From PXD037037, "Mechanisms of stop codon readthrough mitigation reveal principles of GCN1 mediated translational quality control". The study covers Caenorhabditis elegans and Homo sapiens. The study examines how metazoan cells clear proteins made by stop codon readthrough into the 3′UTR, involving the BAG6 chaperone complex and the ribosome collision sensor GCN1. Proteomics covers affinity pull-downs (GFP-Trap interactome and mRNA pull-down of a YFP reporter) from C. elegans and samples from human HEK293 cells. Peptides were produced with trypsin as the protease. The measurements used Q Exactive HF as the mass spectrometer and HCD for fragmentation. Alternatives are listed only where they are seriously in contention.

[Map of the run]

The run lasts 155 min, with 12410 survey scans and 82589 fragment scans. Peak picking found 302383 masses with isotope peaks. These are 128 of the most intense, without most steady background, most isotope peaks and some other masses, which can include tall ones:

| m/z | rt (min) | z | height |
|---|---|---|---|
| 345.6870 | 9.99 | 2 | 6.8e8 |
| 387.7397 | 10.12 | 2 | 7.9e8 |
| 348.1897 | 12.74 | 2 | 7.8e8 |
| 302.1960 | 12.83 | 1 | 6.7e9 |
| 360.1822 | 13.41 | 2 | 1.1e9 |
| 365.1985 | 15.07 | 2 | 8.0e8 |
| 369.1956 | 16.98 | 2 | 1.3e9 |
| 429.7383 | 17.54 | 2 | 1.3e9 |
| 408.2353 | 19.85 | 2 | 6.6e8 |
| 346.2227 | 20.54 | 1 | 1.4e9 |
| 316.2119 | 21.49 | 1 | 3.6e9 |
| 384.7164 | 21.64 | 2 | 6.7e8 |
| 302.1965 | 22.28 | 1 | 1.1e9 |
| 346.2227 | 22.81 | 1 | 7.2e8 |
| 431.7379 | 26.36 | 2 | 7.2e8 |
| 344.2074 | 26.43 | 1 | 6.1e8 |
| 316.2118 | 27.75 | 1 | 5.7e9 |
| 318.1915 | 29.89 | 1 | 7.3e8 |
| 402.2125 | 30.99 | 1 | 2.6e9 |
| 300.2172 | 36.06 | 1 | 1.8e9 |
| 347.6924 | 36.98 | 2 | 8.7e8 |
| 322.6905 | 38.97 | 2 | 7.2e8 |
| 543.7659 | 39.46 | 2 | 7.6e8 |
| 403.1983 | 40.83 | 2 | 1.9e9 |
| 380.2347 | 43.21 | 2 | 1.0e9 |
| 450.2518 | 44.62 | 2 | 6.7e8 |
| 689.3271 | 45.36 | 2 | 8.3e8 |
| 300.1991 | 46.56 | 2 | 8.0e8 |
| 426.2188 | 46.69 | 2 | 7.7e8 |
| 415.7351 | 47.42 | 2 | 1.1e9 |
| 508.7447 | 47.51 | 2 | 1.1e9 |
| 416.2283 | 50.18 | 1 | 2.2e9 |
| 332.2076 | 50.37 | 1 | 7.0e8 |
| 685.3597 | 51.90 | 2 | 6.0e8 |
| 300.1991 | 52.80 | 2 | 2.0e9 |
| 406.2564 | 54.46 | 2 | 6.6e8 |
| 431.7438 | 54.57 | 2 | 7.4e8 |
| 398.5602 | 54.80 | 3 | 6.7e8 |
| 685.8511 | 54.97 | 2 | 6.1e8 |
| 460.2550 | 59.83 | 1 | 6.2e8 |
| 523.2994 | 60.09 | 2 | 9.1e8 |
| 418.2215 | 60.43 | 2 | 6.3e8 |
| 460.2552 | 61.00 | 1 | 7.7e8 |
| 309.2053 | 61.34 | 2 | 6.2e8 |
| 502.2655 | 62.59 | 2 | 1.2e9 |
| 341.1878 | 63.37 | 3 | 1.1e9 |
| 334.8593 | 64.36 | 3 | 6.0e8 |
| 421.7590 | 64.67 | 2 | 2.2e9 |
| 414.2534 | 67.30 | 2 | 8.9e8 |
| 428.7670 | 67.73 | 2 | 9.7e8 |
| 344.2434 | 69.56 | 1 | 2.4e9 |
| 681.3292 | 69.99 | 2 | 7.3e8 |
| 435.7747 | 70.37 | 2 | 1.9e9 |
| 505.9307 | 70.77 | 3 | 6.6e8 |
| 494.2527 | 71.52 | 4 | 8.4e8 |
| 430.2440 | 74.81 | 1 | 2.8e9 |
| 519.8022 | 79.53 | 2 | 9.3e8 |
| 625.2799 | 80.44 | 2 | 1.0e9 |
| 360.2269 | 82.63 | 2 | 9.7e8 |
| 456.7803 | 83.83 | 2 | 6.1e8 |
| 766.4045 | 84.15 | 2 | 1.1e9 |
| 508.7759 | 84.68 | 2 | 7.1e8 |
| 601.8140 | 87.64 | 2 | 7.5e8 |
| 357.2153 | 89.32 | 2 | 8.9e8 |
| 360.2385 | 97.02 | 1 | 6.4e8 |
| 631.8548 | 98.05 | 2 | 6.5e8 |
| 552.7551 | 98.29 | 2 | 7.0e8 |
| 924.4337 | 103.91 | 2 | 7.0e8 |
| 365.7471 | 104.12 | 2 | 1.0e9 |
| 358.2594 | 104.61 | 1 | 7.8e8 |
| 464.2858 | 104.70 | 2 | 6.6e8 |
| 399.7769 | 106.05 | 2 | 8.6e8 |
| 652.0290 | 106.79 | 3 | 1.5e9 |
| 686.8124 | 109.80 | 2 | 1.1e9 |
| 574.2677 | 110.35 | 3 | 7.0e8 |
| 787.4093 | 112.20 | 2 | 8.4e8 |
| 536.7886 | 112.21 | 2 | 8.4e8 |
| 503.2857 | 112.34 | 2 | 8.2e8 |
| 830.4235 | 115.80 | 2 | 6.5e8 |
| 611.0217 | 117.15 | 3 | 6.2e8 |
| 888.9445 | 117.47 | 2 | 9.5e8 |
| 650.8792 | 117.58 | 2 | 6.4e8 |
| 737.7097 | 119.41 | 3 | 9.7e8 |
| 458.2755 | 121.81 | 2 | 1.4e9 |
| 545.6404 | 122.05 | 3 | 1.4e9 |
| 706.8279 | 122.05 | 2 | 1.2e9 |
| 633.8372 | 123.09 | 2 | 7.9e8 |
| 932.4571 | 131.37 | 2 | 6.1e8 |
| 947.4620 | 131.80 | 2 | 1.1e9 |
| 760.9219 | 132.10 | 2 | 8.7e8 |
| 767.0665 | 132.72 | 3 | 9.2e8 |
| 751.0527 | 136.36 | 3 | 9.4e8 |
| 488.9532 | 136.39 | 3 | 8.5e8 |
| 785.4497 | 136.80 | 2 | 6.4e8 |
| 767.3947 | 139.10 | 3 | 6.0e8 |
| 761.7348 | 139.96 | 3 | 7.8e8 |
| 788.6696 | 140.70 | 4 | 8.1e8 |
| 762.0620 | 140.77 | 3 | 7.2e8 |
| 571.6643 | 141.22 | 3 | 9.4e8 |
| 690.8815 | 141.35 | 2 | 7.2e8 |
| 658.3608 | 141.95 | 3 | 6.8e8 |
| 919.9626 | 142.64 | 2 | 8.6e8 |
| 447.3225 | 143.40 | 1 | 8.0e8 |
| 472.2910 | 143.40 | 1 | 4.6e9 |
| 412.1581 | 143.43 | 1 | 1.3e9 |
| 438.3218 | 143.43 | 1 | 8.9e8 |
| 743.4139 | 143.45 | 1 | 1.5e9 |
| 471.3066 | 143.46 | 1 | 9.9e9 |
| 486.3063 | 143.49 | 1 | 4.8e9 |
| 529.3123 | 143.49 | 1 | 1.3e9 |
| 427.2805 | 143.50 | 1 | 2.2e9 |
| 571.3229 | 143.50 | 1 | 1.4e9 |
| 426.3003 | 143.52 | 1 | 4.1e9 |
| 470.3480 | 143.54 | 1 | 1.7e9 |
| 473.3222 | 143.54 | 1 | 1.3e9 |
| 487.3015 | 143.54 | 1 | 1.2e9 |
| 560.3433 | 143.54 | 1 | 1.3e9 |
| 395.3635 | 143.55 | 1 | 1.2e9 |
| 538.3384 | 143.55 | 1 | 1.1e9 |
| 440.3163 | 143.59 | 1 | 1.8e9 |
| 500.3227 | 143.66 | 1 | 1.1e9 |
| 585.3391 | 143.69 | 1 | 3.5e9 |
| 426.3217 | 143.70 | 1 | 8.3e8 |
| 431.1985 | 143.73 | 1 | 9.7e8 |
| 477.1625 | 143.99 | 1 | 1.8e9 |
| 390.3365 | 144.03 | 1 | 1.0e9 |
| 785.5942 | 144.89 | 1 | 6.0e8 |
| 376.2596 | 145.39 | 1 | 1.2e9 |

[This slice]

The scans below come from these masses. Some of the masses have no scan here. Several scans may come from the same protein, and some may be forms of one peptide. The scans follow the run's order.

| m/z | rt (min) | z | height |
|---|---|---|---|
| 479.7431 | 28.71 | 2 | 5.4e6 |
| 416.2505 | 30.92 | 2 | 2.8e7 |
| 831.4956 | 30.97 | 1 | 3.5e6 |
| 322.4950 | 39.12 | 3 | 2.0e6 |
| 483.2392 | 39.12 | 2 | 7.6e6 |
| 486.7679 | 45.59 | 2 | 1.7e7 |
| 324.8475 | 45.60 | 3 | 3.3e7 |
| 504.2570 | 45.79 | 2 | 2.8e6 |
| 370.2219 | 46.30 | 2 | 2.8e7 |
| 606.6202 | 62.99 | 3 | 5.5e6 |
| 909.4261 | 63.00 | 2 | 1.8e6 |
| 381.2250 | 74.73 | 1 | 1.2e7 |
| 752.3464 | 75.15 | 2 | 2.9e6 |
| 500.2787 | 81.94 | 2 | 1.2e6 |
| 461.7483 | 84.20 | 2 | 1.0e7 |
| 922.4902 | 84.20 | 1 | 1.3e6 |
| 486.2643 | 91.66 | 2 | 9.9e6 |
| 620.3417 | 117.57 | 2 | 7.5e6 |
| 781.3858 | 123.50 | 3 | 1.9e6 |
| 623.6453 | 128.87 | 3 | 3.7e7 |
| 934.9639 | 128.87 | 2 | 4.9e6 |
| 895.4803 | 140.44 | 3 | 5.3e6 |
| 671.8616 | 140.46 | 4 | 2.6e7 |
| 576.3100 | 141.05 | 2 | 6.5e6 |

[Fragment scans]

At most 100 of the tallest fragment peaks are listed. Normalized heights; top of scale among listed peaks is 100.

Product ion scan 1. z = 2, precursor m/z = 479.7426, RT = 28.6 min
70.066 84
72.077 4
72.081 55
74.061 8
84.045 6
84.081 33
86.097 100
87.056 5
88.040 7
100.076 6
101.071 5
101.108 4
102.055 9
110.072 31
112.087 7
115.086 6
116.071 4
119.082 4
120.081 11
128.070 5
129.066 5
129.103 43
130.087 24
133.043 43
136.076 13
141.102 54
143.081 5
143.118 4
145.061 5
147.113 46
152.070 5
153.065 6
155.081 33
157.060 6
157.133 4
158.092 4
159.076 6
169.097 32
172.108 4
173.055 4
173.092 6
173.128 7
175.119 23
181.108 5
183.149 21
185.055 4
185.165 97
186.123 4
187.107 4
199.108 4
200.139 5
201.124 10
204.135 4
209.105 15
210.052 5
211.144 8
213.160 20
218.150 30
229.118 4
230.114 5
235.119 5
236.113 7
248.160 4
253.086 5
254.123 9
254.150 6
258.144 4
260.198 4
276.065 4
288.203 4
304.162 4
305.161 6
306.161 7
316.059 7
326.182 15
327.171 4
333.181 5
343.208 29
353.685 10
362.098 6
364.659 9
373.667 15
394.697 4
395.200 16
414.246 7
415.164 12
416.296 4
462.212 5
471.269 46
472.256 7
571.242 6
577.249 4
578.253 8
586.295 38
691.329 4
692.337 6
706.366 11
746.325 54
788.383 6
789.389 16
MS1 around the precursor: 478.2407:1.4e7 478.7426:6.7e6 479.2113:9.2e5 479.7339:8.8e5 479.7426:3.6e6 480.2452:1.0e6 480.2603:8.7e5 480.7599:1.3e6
What each peak is: y1 +R at 175.119, y3 +PA at 343.208, y4 +A at 414.246, y5 +G at 471.269, y6 +N(deam) at 586.295, y7 +C(cam) at 746.325, y7(2+) at 373.667, b2 +LV at 213.160, y1-17 at 158.092, y3-17 at 326.182, a2 at 185.165, internal GA-28 at 101.071, internal GA at 129.066, internal AP-28 at 141.102, internal N(deam)G-28 at 145.061, internal AP at 169.097, internal N(deam)G at 173.055, internal C(cam)N(deam) at 276.065, Imm-P at 70.066, Imm-V at 72.081, Imm-L/I at 86.097, Imm-R-17 at 112.087, Imm-C(cam) at 133.043
Proposed peptide: LVC(cam)N(deam)GAPAR - 0.99

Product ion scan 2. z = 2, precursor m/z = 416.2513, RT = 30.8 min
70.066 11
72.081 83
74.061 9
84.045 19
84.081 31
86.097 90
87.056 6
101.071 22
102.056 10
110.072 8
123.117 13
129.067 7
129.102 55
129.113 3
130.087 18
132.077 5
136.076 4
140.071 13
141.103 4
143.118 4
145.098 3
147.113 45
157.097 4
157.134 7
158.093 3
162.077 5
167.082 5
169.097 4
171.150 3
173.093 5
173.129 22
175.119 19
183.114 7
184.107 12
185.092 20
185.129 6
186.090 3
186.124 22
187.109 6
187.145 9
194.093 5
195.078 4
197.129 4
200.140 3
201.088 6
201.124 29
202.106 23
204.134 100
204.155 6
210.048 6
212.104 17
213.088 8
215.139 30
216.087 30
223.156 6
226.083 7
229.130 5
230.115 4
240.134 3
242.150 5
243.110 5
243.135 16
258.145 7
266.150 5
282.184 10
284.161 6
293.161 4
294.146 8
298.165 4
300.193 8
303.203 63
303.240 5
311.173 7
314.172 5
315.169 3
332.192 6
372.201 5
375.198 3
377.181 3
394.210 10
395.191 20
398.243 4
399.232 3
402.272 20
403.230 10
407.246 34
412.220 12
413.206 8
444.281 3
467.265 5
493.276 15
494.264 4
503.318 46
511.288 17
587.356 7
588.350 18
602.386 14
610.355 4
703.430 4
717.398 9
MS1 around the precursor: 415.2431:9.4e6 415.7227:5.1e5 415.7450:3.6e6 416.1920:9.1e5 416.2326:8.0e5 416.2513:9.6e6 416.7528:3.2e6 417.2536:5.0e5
What each peak is: y1 +K at 147.113, y2 +G at 204.134, y3 +V at 303.203, y4 +V at 402.272, y5 +T at 503.318, y6 +V at 602.386, y7 +T at 703.430, b2 +QT at 230.115, y1-18 at 129.102, y1-17 at 130.087, y2-18 at 186.124, y2-17 at 187.109, b2-18 at 212.104, b2-17 at 213.088, b3-18 at 311.173, b4-18 at 412.220, b4-17 at 413.206, b5-18 at 511.288, b6-18 at 610.355, a1 at 101.071, precursor-18(2+) at 407.246, internal VTV-18 at 282.184, internal VTV at 300.193, Imm-V at 72.081, Imm-T at 74.061, Imm-Q-17 at 84.045, Imm-K-17 at 84.081
Proposed peptide: QTVTVVGK - 0.99

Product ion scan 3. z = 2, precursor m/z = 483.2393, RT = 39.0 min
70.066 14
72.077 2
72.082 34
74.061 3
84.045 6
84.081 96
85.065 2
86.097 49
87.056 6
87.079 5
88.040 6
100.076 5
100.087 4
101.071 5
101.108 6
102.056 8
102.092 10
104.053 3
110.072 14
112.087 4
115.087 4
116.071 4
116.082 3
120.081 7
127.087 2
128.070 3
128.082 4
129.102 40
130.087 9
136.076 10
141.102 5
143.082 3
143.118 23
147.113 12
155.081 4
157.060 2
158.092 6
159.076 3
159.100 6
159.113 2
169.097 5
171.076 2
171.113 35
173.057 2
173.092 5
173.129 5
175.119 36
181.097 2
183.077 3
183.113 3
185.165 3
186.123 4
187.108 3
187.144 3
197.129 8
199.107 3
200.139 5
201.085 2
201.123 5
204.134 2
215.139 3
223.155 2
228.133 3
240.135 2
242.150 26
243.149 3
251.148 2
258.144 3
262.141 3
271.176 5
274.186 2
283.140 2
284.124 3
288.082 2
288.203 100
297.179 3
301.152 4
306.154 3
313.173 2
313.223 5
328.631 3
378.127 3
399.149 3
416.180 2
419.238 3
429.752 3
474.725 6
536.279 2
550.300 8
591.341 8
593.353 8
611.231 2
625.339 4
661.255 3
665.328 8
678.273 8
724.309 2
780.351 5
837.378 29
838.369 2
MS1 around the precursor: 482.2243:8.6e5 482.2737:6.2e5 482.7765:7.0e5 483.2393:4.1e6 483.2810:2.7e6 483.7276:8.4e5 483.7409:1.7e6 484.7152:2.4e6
What each peak is: y1 +R at 175.119, y2 +I at 288.203, y4 +FD at 550.300, y5 +D at 665.328, y6 +D at 780.351, y7 +G at 837.378, b2 +KG at 186.123, b3 +D at 301.152, b4 +D at 416.180, b6 +FD at 678.273, y1-17 at 158.092, y2-17 at 271.176, b2-17 at 169.097, b3-18 at 283.140, b3-17 at 284.124, b4-17 at 399.149, b6-17 at 661.255, a1 at 101.108, precursor-17(2+) at 474.725, internal GDD at 288.082, Imm-K-17 at 84.081, Imm-L/I at 86.097, Imm-D at 88.040, Imm-R-17 at 112.087, Imm-F at 120.081
Proposed peptide: KGDDFDIR - 0.99

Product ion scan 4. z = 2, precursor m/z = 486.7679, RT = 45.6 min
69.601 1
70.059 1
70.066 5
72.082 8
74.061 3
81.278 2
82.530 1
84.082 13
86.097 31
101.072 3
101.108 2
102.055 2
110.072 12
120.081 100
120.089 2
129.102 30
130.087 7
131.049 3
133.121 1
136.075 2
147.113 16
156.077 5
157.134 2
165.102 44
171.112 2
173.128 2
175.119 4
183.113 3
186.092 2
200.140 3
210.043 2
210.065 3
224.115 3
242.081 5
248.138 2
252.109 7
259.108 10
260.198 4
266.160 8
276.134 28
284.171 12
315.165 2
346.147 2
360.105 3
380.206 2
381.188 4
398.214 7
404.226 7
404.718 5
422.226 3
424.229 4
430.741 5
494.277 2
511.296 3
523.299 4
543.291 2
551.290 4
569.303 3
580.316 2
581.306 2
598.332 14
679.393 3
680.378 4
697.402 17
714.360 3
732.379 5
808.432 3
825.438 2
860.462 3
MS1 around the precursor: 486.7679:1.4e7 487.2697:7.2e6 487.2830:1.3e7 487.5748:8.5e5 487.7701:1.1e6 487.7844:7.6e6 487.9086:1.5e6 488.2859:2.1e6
What each peak is: y1 +K at 147.113, y2 +H at 284.171, y3 +N at 398.214, y4 +I at 511.296, y5 +S at 598.332, y6 +V at 697.402, b2 +FQ at 276.134, y1-18 at 129.102, y1-17 at 130.087, y2-18 at 266.160, y3-18 at 380.206, y3-17 at 381.188, y4-17 at 494.277, y5-18 at 580.316, y5-17 at 581.306, y6-18 at 679.393, y6-17 at 680.378, y7-17 at 808.432, y7-18(2+) at 404.226, y7-17(2+) at 404.718, b2-17 at 259.108, a2 at 248.138, internal NH-28 at 224.115, internal NH at 252.109, internal QVS at 315.165, Imm-V at 72.082, Imm-K-17 at 84.082, Imm-L/I at 86.097, Imm-Q at 101.072, Imm-K at 101.108, Imm-H at 110.072, Imm-F at 120.081
Proposed peptide: FQVSINHK - 0.99

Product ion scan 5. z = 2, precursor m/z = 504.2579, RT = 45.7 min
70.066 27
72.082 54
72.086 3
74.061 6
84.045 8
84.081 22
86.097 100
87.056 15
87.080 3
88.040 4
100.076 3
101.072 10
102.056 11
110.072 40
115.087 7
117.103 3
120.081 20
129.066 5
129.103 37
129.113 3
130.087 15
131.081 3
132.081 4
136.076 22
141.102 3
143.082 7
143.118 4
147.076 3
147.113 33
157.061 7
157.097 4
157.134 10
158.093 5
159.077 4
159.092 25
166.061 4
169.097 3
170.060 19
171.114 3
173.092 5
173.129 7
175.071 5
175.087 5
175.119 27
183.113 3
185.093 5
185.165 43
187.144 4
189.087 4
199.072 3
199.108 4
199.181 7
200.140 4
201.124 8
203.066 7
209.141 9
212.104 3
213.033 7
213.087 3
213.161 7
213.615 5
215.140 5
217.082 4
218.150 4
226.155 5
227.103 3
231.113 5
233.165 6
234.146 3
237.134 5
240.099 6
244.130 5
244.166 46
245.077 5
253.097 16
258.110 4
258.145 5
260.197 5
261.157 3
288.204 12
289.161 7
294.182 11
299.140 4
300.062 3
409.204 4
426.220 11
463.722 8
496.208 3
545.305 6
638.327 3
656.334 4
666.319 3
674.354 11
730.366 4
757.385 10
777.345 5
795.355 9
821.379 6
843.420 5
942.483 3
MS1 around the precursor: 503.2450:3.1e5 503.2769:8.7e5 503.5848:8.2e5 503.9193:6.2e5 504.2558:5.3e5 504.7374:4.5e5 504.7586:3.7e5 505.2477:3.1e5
What each peak is: y1 +K at 147.113, y2 +F at 294.182, y3 +D at 409.204, y5 +QE at 666.319, y6 +E at 795.355, b2 +VI at 213.161, y1-18 at 129.103, y1-17 at 130.087, y6-18 at 777.345, a2 at 185.165, Imm-V at 72.082, Imm-E-18 at 84.045, Imm-K-17 at 84.081, Imm-L/I at 86.097, Imm-D at 88.040, Imm-Q at 101.072, Imm-E at 102.056, Imm-F at 120.081
Proposed peptide: VIEQEDFK - 0.98

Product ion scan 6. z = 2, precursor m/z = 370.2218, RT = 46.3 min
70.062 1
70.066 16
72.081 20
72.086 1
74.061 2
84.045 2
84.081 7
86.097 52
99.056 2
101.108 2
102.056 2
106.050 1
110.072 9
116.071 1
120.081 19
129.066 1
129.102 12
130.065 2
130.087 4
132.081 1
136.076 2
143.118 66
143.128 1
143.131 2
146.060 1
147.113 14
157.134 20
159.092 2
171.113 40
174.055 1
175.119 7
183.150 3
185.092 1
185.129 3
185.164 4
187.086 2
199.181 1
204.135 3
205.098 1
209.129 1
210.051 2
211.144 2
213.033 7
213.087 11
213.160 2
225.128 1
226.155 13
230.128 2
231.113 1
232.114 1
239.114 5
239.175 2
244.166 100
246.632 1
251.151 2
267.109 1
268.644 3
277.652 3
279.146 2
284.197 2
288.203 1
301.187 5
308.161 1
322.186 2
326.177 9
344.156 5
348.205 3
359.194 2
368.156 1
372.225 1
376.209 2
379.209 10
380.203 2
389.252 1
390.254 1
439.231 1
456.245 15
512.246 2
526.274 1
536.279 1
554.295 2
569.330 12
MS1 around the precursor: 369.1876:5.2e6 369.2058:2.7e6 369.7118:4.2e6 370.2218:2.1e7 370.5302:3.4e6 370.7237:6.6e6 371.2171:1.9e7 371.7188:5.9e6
What each peak is: y1 +K at 147.113, y2 +P at 244.166, y3 +D at 359.194, y4 +P at 456.245, y5 +L at 569.330, b2 +IG at 171.113, b3 +L at 284.197, y1-18 at 129.102, y1-17 at 130.087, y2-18 at 226.155, a2 at 143.118, internal LP-28 at 183.150, internal PD-28 at 185.092, internal LP at 211.144, internal PD at 213.087, Imm-P at 70.066, Imm-K-17 at 84.081, Imm-L/I at 86.097, Imm-K at 101.108
Proposed peptide: IGLPDPK - 0.70 or other - 0.30

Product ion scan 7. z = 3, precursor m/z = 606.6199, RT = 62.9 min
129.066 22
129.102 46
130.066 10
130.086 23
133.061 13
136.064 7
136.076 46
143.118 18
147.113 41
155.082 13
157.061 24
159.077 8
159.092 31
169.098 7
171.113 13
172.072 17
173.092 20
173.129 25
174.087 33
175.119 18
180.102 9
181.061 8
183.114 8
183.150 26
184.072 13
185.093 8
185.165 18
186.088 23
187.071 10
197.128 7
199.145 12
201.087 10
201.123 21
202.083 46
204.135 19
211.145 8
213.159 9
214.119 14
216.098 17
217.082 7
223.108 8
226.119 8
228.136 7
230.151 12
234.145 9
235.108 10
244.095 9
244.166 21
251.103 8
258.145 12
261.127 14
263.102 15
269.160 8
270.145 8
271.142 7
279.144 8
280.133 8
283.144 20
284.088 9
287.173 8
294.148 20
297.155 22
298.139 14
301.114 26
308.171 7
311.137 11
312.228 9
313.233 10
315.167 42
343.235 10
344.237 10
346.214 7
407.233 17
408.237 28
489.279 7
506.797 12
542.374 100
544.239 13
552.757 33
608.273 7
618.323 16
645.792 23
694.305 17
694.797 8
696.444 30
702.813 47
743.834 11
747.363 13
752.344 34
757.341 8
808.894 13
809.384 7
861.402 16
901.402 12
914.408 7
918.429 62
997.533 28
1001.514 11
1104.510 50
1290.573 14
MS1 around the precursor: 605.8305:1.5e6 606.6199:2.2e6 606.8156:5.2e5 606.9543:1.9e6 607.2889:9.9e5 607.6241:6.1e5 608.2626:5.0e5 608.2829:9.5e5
What each peak is: y1 +K at 147.113, y2 +G at 204.135, y4 +RE at 489.279, y5 +E at 618.323, y6 +E at 747.363, y7 +N at 861.402, y8 +G at 918.429, y9 +W at 1104.510, y9(2+) at 552.757, y11 +GE at 1290.573, y11(2+) at 645.792, y12(2+) +N at 702.813, y13(2+) +V at 752.344, y14(2+) +L at 808.894, b2 +NS at 202.083, b3 +L at 315.167, y1-18 at 129.102, y1-17 at 130.086, y8-17 at 901.402, y9-17(2+) at 544.239, y10-18(2+) at 608.273, y12-17(2+) at 694.305, y13-17(2+) at 743.834, b2-18 at 184.072, b3-18 at 297.155, b3-17 at 298.139, a2 at 174.087, a3 at 287.173, internal VNG at 271.142, internal NGE at 301.114, Imm-W at 159.092
Proposed peptide: NSLVNGEWGNEEREGK - 0.99

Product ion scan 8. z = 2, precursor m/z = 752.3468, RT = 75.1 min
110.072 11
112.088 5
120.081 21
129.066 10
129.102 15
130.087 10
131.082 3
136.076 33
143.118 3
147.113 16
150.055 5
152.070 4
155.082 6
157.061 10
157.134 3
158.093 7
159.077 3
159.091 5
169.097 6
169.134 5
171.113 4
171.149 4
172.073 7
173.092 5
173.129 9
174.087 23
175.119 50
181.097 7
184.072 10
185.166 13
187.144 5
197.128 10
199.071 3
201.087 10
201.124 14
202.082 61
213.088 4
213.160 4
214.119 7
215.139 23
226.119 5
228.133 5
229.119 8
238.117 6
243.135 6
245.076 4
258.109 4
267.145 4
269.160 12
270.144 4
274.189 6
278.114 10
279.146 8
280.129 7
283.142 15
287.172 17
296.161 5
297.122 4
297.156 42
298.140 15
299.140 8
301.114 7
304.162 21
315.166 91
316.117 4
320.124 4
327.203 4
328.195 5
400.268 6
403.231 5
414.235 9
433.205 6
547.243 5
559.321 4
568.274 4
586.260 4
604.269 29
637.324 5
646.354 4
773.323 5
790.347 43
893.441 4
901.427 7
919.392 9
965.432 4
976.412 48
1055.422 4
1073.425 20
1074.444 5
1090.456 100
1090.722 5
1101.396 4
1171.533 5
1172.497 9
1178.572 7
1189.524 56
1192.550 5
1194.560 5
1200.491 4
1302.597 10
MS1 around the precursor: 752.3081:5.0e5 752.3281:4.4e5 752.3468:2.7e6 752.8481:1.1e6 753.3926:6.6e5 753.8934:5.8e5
Against scan 7, the neutral mass is about 314.16 Da lighter. Recurring here: scan 7's b2 and b3. Shifted by that mass: scan 7's y4 to 175.119 (y1 here), y5 to 304.162 (y2 here), y6 to 433.205 (y3 here), y7 to 547.243 (y4 here), y8 to 604.269 (y5 here).
What each peak is: y1 +R at 175.119, y2 +E at 304.162, y3 +E at 433.205, y4 +N at 547.243, y5 +G at 604.269, y6 +W at 790.347, y7 +E at 919.392, y8 +G at 976.412, y9 +N at 1090.456, y10 +V at 1189.524, y11 +L at 1302.597, b2 +NS at 202.082, b3 +L at 315.166, b4 +V at 414.235, y1-17 at 158.093, y5-18 at 586.260, y6-17 at 773.323, y9-17 at 1073.425, y10-17 at 1172.497, b2-18 at 184.072, b3-18 at 297.156, b3-17 at 298.140, b6-17 at 568.274, a2 at 174.087, a3 at 287.172, internal NG at 172.073, internal SL-28 at 173.129, internal LV-28 at 185.166, internal SL at 201.124, internal LV at 213.160, internal VN at 214.119, internal NGE at 301.114, internal LVN at 327.203, Imm-R-17 at 112.088, Imm-W at 159.091
Proposed peptide: NSLVNGEWGNEER - 0.99

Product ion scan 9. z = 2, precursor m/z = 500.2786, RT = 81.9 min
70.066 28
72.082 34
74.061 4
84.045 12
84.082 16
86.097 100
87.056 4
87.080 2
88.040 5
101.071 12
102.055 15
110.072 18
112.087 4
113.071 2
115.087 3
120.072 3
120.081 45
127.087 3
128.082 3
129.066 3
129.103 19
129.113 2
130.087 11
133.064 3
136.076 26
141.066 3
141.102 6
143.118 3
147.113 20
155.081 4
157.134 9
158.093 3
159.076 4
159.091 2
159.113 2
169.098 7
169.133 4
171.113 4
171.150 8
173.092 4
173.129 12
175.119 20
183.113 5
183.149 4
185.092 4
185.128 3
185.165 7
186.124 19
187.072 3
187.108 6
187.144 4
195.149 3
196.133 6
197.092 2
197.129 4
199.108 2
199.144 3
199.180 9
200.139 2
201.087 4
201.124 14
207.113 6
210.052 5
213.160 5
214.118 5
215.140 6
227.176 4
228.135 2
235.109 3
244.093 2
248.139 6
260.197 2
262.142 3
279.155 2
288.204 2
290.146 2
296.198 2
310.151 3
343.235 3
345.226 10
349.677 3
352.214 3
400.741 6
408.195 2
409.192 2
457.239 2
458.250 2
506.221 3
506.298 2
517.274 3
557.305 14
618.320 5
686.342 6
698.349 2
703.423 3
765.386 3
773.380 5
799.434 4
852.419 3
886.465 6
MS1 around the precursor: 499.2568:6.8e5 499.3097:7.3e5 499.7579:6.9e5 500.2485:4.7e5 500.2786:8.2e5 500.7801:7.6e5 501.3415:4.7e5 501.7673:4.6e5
What each peak is: y1 +R at 175.119, y2 +I at 288.204, y3 +G at 345.226, y5 +PD at 557.305, y5(2+) at 279.155, y6 +E at 686.342, y7 +I at 799.434, y8 +S at 886.465, b2 +IS at 201.124, y1-17 at 158.093, b2-18 at 183.113, b3-18 at 296.198, a2 at 173.129, Imm-P at 70.066, Imm-E-18 at 84.045, Imm-L/I at 86.097, Imm-D at 88.040, Imm-E at 102.055, Imm-R-17 at 112.087, Imm-R at 129.113
Proposed peptide: ISIEPDGIR - 0.95

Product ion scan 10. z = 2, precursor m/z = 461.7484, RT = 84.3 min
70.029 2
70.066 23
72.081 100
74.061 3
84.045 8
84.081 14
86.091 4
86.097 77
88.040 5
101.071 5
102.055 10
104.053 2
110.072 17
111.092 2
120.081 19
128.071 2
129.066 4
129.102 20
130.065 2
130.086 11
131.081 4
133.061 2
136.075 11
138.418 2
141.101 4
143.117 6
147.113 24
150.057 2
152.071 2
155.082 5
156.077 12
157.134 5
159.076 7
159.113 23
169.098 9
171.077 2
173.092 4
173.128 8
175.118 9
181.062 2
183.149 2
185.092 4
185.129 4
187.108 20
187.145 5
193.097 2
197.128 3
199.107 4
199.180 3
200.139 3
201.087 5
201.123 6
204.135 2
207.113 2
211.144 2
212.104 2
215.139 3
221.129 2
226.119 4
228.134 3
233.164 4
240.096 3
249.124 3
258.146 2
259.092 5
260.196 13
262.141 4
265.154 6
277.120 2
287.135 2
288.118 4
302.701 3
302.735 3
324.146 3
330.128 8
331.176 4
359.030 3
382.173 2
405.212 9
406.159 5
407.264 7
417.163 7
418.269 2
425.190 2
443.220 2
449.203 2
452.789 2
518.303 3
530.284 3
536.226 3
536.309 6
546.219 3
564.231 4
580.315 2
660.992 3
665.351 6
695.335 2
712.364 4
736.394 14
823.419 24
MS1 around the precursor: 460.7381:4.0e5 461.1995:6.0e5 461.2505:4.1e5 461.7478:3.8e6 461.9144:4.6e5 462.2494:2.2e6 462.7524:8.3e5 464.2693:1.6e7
What each peak is: y1 +K at 147.113, y2 +L at 260.196, y3 +F at 407.264, y4 +E at 536.309, y5 +E at 665.351, y6 +A at 736.394, y7 +S at 823.419, b2 +VS at 187.108, b3 +A at 258.146, y1-18 at 129.102, y1-17 at 130.086, y4-18 at 518.303, b2-18 at 169.098, a2 at 159.113, internal SA-28 at 131.081, internal SA at 159.076, internal AE-28 at 173.092, internal AE at 201.087, internal EF-28 at 249.124, internal EE at 259.092, internal EF at 277.120, internal SAE at 288.118, internal AEE at 330.128, internal EEF at 406.159, internal SAEE at 417.163, Imm-V at 72.081, Imm-E-18 at 84.045, Imm-K-17 at 84.081, Imm-L/I at 86.097, Imm-E at 102.055, Imm-F at 120.081
Proposed peptide: VSAEEFLK - 0.99

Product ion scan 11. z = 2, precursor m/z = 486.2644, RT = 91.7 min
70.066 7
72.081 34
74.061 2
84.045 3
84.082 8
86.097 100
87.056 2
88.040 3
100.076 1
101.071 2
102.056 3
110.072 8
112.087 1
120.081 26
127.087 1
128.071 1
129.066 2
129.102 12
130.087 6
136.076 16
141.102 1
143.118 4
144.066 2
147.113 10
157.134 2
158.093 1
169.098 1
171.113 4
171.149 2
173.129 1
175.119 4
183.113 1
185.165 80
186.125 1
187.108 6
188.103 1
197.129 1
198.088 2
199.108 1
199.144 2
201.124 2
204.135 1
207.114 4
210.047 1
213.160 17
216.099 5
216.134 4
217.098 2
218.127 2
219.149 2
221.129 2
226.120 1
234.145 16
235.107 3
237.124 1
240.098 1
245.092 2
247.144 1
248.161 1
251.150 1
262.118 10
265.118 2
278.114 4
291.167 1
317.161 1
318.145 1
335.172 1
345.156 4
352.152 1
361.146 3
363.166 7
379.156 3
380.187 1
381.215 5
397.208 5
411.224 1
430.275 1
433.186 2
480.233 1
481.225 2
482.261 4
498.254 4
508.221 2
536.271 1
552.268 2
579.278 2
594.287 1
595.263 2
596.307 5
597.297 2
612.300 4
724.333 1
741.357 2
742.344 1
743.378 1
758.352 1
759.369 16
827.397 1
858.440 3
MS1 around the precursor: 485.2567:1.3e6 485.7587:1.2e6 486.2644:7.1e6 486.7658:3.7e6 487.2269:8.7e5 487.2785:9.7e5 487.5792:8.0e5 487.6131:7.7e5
What each peak is: y1 +K at 147.113, y2 +T at 248.161, y3 +Y at 411.224, y4 +A at 482.261, y5 +N at 596.307, y6 +Y at 759.369, y6(2+) at 380.187, y7 +V at 858.440, b2 +IV at 213.160, y1-18 at 129.102, y1-17 at 130.087, y5-17 at 579.278, y6-18 at 741.357, y6-17 at 742.344, a2 at 185.165, internal AY-28 at 207.114, internal AY at 235.107, internal YT-28 at 237.124, internal YT at 265.118, internal YN at 278.114, Imm-V at 72.081, Imm-T at 74.061, Imm-K-17 at 84.082, Imm-L/I at 86.097, Imm-N at 87.056, Imm-Y at 136.076
Proposed peptide: IVYNAYTK - 0.99

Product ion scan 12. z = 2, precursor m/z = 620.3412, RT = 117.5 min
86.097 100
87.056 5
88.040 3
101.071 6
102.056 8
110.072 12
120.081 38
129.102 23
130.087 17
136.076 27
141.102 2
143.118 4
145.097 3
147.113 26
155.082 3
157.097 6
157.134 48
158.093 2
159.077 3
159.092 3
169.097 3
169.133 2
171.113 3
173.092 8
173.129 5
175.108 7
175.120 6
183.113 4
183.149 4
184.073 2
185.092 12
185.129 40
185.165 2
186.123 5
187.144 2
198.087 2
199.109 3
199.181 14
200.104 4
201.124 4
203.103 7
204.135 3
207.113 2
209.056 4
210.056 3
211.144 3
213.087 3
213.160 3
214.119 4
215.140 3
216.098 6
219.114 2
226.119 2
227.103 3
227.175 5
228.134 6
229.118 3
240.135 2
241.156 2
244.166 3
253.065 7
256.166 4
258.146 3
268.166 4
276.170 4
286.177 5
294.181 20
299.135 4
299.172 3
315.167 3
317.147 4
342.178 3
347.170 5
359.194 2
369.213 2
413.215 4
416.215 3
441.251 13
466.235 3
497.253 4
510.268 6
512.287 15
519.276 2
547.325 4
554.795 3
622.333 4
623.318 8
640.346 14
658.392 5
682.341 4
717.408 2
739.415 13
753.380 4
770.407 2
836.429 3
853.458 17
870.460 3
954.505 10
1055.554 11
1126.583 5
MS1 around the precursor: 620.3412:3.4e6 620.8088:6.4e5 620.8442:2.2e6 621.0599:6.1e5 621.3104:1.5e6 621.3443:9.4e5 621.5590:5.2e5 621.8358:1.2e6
What each peak is: y1 +K at 147.113, y2 +F at 294.181, y3 +F at 441.251, y4 +A at 512.287, y5 +Q at 640.346, y6 +V at 739.415, y7 +N at 853.458, y8 +T at 954.505, y9 +T at 1055.554, y10 +A at 1126.583, b2 +LA at 185.129, b3 +T at 286.177, y1-18 at 129.102, y1-17 at 130.087, y2-18 at 276.170, y5-17 at 623.318, y7-17 at 836.429, y9-18(2+) at 519.276, y10-18(2+) at 554.795, b3-18 at 268.166, b4-18 at 369.213, a2 at 157.134, internal AT-28 at 145.097, internal AT-18 at 155.082, internal AT at 173.092, internal TT-28 at 175.108, internal TT-18 at 185.092, internal NV-28 at 186.123, internal TN-18 at 198.087, internal QA at 200.104, internal TT at 203.103, internal NV at 214.119, internal TN at 216.098, internal AF at 219.114, internal VQ at 228.134, internal TTN-18 at 299.135, internal VQA at 299.172, internal TNV at 315.167, internal TTN at 317.147, internal NVQ at 342.178, internal QAF at 347.170, internal NVQA at 413.215, internal TTNV at 416.215, Imm-L/I at 86.097, Imm-N at 87.056, Imm-Q at 101.071, Imm-F at 120.081
Proposed peptide: LATTNVQAFFK - 0.99

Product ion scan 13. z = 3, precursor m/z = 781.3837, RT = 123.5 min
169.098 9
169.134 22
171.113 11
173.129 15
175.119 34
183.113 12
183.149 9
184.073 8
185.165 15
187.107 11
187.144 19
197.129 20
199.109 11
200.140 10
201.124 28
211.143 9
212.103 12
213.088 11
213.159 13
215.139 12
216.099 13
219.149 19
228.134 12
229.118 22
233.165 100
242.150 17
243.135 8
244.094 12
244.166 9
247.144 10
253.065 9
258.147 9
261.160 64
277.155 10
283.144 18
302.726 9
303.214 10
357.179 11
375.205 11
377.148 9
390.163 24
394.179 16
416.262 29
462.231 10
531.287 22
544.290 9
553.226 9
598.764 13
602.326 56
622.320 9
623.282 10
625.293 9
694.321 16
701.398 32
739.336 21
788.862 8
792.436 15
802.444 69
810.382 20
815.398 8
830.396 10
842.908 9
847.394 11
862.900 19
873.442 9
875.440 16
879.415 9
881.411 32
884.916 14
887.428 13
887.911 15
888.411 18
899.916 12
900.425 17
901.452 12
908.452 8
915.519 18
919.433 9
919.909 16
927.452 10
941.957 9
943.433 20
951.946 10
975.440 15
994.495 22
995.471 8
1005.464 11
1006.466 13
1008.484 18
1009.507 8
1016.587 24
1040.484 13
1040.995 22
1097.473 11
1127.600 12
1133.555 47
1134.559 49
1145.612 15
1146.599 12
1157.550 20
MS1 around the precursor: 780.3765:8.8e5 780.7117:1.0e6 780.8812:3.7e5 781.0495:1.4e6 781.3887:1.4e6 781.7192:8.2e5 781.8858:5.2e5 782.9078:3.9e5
What each peak is: y1 +R at 175.119, y3 +LQ at 416.262, y4 +D at 531.287, y5 +A at 602.326, y6 +V at 701.398, y7 +T at 802.444, y8 +L at 915.519, y9 +T at 1016.587, y10 +E at 1145.612, b2 +FV at 247.144, b3 +M(ox) at 394.179, b5 +TQ at 623.282, b6 +A at 694.321, b10 at 1097.473, y10-18 at 1127.600, y15-18(2+) at 815.398, a2 at 219.149, internal DLQ at 357.179, internal M(ox)TQ at 377.148
Proposed peptide: FVM(ox)TQASSDNVETLTVADLQR at M+1 - 0.95

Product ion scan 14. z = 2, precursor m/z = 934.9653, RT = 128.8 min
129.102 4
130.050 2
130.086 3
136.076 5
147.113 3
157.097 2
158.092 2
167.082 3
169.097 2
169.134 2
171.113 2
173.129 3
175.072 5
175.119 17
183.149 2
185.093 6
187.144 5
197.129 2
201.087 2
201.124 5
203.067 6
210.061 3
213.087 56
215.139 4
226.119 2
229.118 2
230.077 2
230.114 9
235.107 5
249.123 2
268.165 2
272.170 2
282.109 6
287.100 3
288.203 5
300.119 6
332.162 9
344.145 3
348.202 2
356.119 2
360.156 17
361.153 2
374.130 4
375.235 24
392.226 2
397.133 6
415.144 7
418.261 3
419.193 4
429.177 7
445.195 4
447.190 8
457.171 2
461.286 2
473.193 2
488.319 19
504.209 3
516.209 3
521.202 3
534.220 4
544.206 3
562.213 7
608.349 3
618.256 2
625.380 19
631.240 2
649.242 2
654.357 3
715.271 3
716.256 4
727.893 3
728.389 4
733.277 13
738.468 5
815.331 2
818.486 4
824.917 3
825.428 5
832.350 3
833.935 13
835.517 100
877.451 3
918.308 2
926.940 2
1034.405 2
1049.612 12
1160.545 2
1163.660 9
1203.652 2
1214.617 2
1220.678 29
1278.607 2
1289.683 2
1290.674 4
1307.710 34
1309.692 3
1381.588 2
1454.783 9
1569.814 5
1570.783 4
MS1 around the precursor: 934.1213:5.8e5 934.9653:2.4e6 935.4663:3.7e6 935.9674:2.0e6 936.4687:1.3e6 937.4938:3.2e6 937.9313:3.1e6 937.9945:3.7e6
What each peak is: y1 +R at 175.119, y2 +I at 288.203, y3 +S at 375.235, y4 +L at 488.319, y5 +H at 625.380, y6 +L at 738.468, y7 +P at 835.517, y9 +DV at 1049.612, y10 +N at 1163.660, y11 +G at 1220.678, y12 +S at 1307.710, y12(2+) at 654.357, y13 +F at 1454.783, y13(2+) at 727.893, y14 +D at 1569.814, y15(2+) +P at 833.935, y16(2+) +S at 877.451, b2 +DS at 203.067, b3 +P at 300.119, b4 +D at 415.144, b5 +F at 562.213, b6 +S at 649.242, b10 at 1034.405, b13 +PLH at 1381.588, y1-17 at 158.092, y5-17 at 608.349, y7-17 at 818.486, y11-17 at 1203.652, y12-18 at 1289.683, y12-17 at 1290.674, y15-18(2+) at 824.917, y15-17(2+) at 825.428, b3-18 at 282.109, b4-18 at 397.133, b5-18 at 544.206, b6-18 at 631.240, b9-17 at 918.308, a2 at 175.072, a5 at 534.220, internal SP-28 at 157.097, internal SP-18 at 167.082, internal VP-28 at 169.134, internal LS-28 at 173.129, internal SP at 185.093, internal VP at 197.129, internal LS at 201.124, internal PD at 213.087, internal ND at 230.077, internal FS at 235.107, internal GND at 287.100, internal PLH at 348.202, internal PDF at 360.156, internal SGND at 374.130, internal SPDF at 447.190, internal PLHL at 461.286, internal PDFSG at 504.209, internal PDFSGN at 618.256, y13(2+)+i at 728.389
Proposed peptide: DSPDFSGNDVPLHLSIR - 0.99

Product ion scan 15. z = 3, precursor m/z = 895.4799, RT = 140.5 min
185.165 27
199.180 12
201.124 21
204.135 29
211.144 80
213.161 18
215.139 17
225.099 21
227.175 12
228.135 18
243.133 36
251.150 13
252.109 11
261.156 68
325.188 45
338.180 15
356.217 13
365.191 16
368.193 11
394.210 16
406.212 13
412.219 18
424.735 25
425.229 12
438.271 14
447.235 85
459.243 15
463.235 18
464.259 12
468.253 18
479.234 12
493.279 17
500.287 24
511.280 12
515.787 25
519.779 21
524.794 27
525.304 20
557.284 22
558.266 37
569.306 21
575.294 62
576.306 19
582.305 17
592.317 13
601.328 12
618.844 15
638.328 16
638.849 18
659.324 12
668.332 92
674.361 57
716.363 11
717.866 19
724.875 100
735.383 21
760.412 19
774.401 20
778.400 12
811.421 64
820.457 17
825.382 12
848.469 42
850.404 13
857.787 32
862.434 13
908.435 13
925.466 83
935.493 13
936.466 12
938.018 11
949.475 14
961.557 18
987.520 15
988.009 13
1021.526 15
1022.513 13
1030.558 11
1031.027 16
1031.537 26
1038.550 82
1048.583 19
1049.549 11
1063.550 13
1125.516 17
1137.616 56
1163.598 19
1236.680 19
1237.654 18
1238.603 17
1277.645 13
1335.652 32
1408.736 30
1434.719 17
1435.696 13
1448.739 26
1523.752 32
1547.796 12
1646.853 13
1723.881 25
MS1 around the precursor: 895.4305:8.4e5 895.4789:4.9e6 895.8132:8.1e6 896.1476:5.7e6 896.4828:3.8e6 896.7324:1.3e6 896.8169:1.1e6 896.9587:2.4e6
What each peak is: y2 +GK at 204.135, y3 +G at 261.156, y4 +W at 447.235, y5 +Q at 575.294, y6 +V at 674.361, y7 +H at 811.421, y7(2+) at 406.212, y8 +N at 925.466, y8(2+) at 463.235, y9 +L at 1038.550, y9(2+) at 519.779, y10 +V at 1137.616, y10(2+) at 569.306, y11 +V at 1236.680, y11(2+) at 618.844, y13 +GD at 1408.736, y14 +D at 1523.752, y16 +SI at 1723.881, y16(2+) at 862.434, y18(2+) +HL at 987.520, y19(2+) +S at 1031.027, y23(2+) at 1237.654, y24(3+) +P at 857.787, b2 +IP at 211.144, b4 +LN at 438.271, b5 +S at 525.304, b8 +VSH at 848.469, b8(2+) at 424.735, b9 +L at 961.557, b10 +S at 1048.583, b10(2+) at 524.794, b12(2+) +ID at 638.849, b14 +GD at 1448.739, b14(2+) at 724.875, b15 +V at 1547.796, b15(2+) at 774.401, b16 +V at 1646.853, y5-17 at 558.266, y8-17 at 908.435, y9-17 at 1021.526, y19-17(2+) at 1022.513, y24-17(2+) at 1277.645, b10-18 at 1030.558, b10-18(2+) at 515.787, b14-17(2+) at 716.363, internal VL-28 at 185.165, internal LS at 201.124, internal VL at 213.161, internal SH at 225.099, internal LN at 228.135, internal HL at 251.150, internal NH at 252.109, internal PLN at 325.188, internal SHL at 338.180, internal LNH at 365.191, internal PLNS at 412.219, internal VLNH at 464.259, internal NHVQ at 479.234, y19(2+)+i at 1031.537
Proposed peptide: IPLNSVSHLSIDGDVVLNHVQWGGK - 0.98

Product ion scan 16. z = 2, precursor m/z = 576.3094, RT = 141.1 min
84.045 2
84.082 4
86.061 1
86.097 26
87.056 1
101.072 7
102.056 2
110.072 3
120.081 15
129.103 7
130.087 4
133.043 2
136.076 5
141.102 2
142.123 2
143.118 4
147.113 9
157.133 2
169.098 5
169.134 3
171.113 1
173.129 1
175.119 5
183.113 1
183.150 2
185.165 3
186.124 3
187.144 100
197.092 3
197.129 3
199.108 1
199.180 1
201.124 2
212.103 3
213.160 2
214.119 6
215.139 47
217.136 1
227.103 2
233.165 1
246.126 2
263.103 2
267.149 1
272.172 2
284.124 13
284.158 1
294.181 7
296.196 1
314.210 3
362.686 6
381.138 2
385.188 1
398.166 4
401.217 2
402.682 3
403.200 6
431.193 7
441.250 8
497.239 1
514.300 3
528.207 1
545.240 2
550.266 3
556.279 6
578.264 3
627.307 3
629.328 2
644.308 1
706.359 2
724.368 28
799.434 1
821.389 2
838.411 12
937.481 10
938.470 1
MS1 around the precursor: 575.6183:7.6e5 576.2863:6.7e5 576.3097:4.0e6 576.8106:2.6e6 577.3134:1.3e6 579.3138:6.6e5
What each peak is: y1 +K at 147.113, y2 +F at 294.181, y3 +F at 441.250, y4 +D at 556.279, y6 +PA at 724.368, y6(2+) at 362.686, y7 +N at 838.411, y8 +V at 937.481, b2 +TL at 215.139, b3 +V at 314.210, y1-18 at 129.103, y1-17 at 130.087, y6-18 at 706.359, y7-17 at 821.389, b2-18 at 197.129, b3-18 at 296.196, a2 at 187.144, internal PA-28 at 141.102, internal PA at 169.098, internal LV-28 at 185.165, internal VN-28 at 186.124, internal NP at 212.103, internal LV at 213.160, internal VN at 214.119, internal DF at 263.103, internal PAD at 284.124, internal NPAD at 398.166, internal PADF at 431.193, internal PADFF at 578.264, Imm-K-17 at 84.082, Imm-L/I at 86.097, Imm-N at 87.056, Imm-F at 120.081
Proposed peptide: TLVNPADFFK - 0.99

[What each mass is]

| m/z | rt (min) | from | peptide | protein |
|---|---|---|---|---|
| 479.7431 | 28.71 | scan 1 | LVC(cam)N(deam)GAPAR | ttr-24 |
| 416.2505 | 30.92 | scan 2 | QTVTVVGK | ttr-24 |
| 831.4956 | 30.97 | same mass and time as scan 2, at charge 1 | QTVTVVGK | ttr-24 |
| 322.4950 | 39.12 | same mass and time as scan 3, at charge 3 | KGDDFDIR | lec-3 |
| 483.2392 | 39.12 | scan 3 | KGDDFDIR | lec-3 |
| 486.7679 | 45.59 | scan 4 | FQVSINHK | lec-3 |
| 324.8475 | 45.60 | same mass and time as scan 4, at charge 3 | FQVSINHK | lec-3 |
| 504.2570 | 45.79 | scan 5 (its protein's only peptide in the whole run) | VIEQEDFK | lin-15B (rests on one peptide) |
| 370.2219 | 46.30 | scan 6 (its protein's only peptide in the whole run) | IGLPDPK (uncertain) | C34F6.9, if the peptide is right (rests on one peptide) |
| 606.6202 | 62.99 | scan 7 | NSLVNGEWGNEEREGK | lec-3 |
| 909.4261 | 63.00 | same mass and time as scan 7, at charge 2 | NSLVNGEWGNEEREGK | lec-3 |
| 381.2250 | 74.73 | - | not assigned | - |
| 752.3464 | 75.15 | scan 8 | NSLVNGEWGNEER | lec-3 |
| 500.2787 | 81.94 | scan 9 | ISIEPDGIR | vps-16 |
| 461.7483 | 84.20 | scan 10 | VSAEEFLK | arx-6 |
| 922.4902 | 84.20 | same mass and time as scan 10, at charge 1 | VSAEEFLK | arx-6 |
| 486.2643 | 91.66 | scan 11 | IVYNAYTK | lec-3 |
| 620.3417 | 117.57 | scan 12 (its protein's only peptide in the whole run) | LATTNVQAFFK | icln-1 (rests on one peptide) |
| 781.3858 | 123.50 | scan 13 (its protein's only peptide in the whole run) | FVM(ox)TQASSDNVETLTVADLQR at M+1 | plc-4 (rests on one peptide) |
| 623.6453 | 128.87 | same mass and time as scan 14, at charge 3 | DSPDFSGNDVPLHLSIR | lec-3 |
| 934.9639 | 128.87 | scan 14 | DSPDFSGNDVPLHLSIR | lec-3 |
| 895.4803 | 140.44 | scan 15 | IPLNSVSHLSIDGDVVLNHVQWGGK | lec-3 |
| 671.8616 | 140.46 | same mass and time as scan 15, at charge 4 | IPLNSVSHLSIDGDVVLNHVQWGGK | lec-3 |
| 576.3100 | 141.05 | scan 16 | TLVNPADFFK | rfc-1 |

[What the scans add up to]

- Scans 1 and 2: 2 peptides of TransThyretin-Related family domain (ttr-24, Q9XXR4). These scans cover residues 26-42 of its 141 residues.
- Scans 3, 4, 7, 8, 11, 14 and 15: 7 peptides of 32 kDa beta-galactoside-binding lectin lec-3 (lec-3, Q09581). These scans cover residues 45-61, 67-74, 89-96, 104-111, 120-144 and 217-232 of its 297 residues.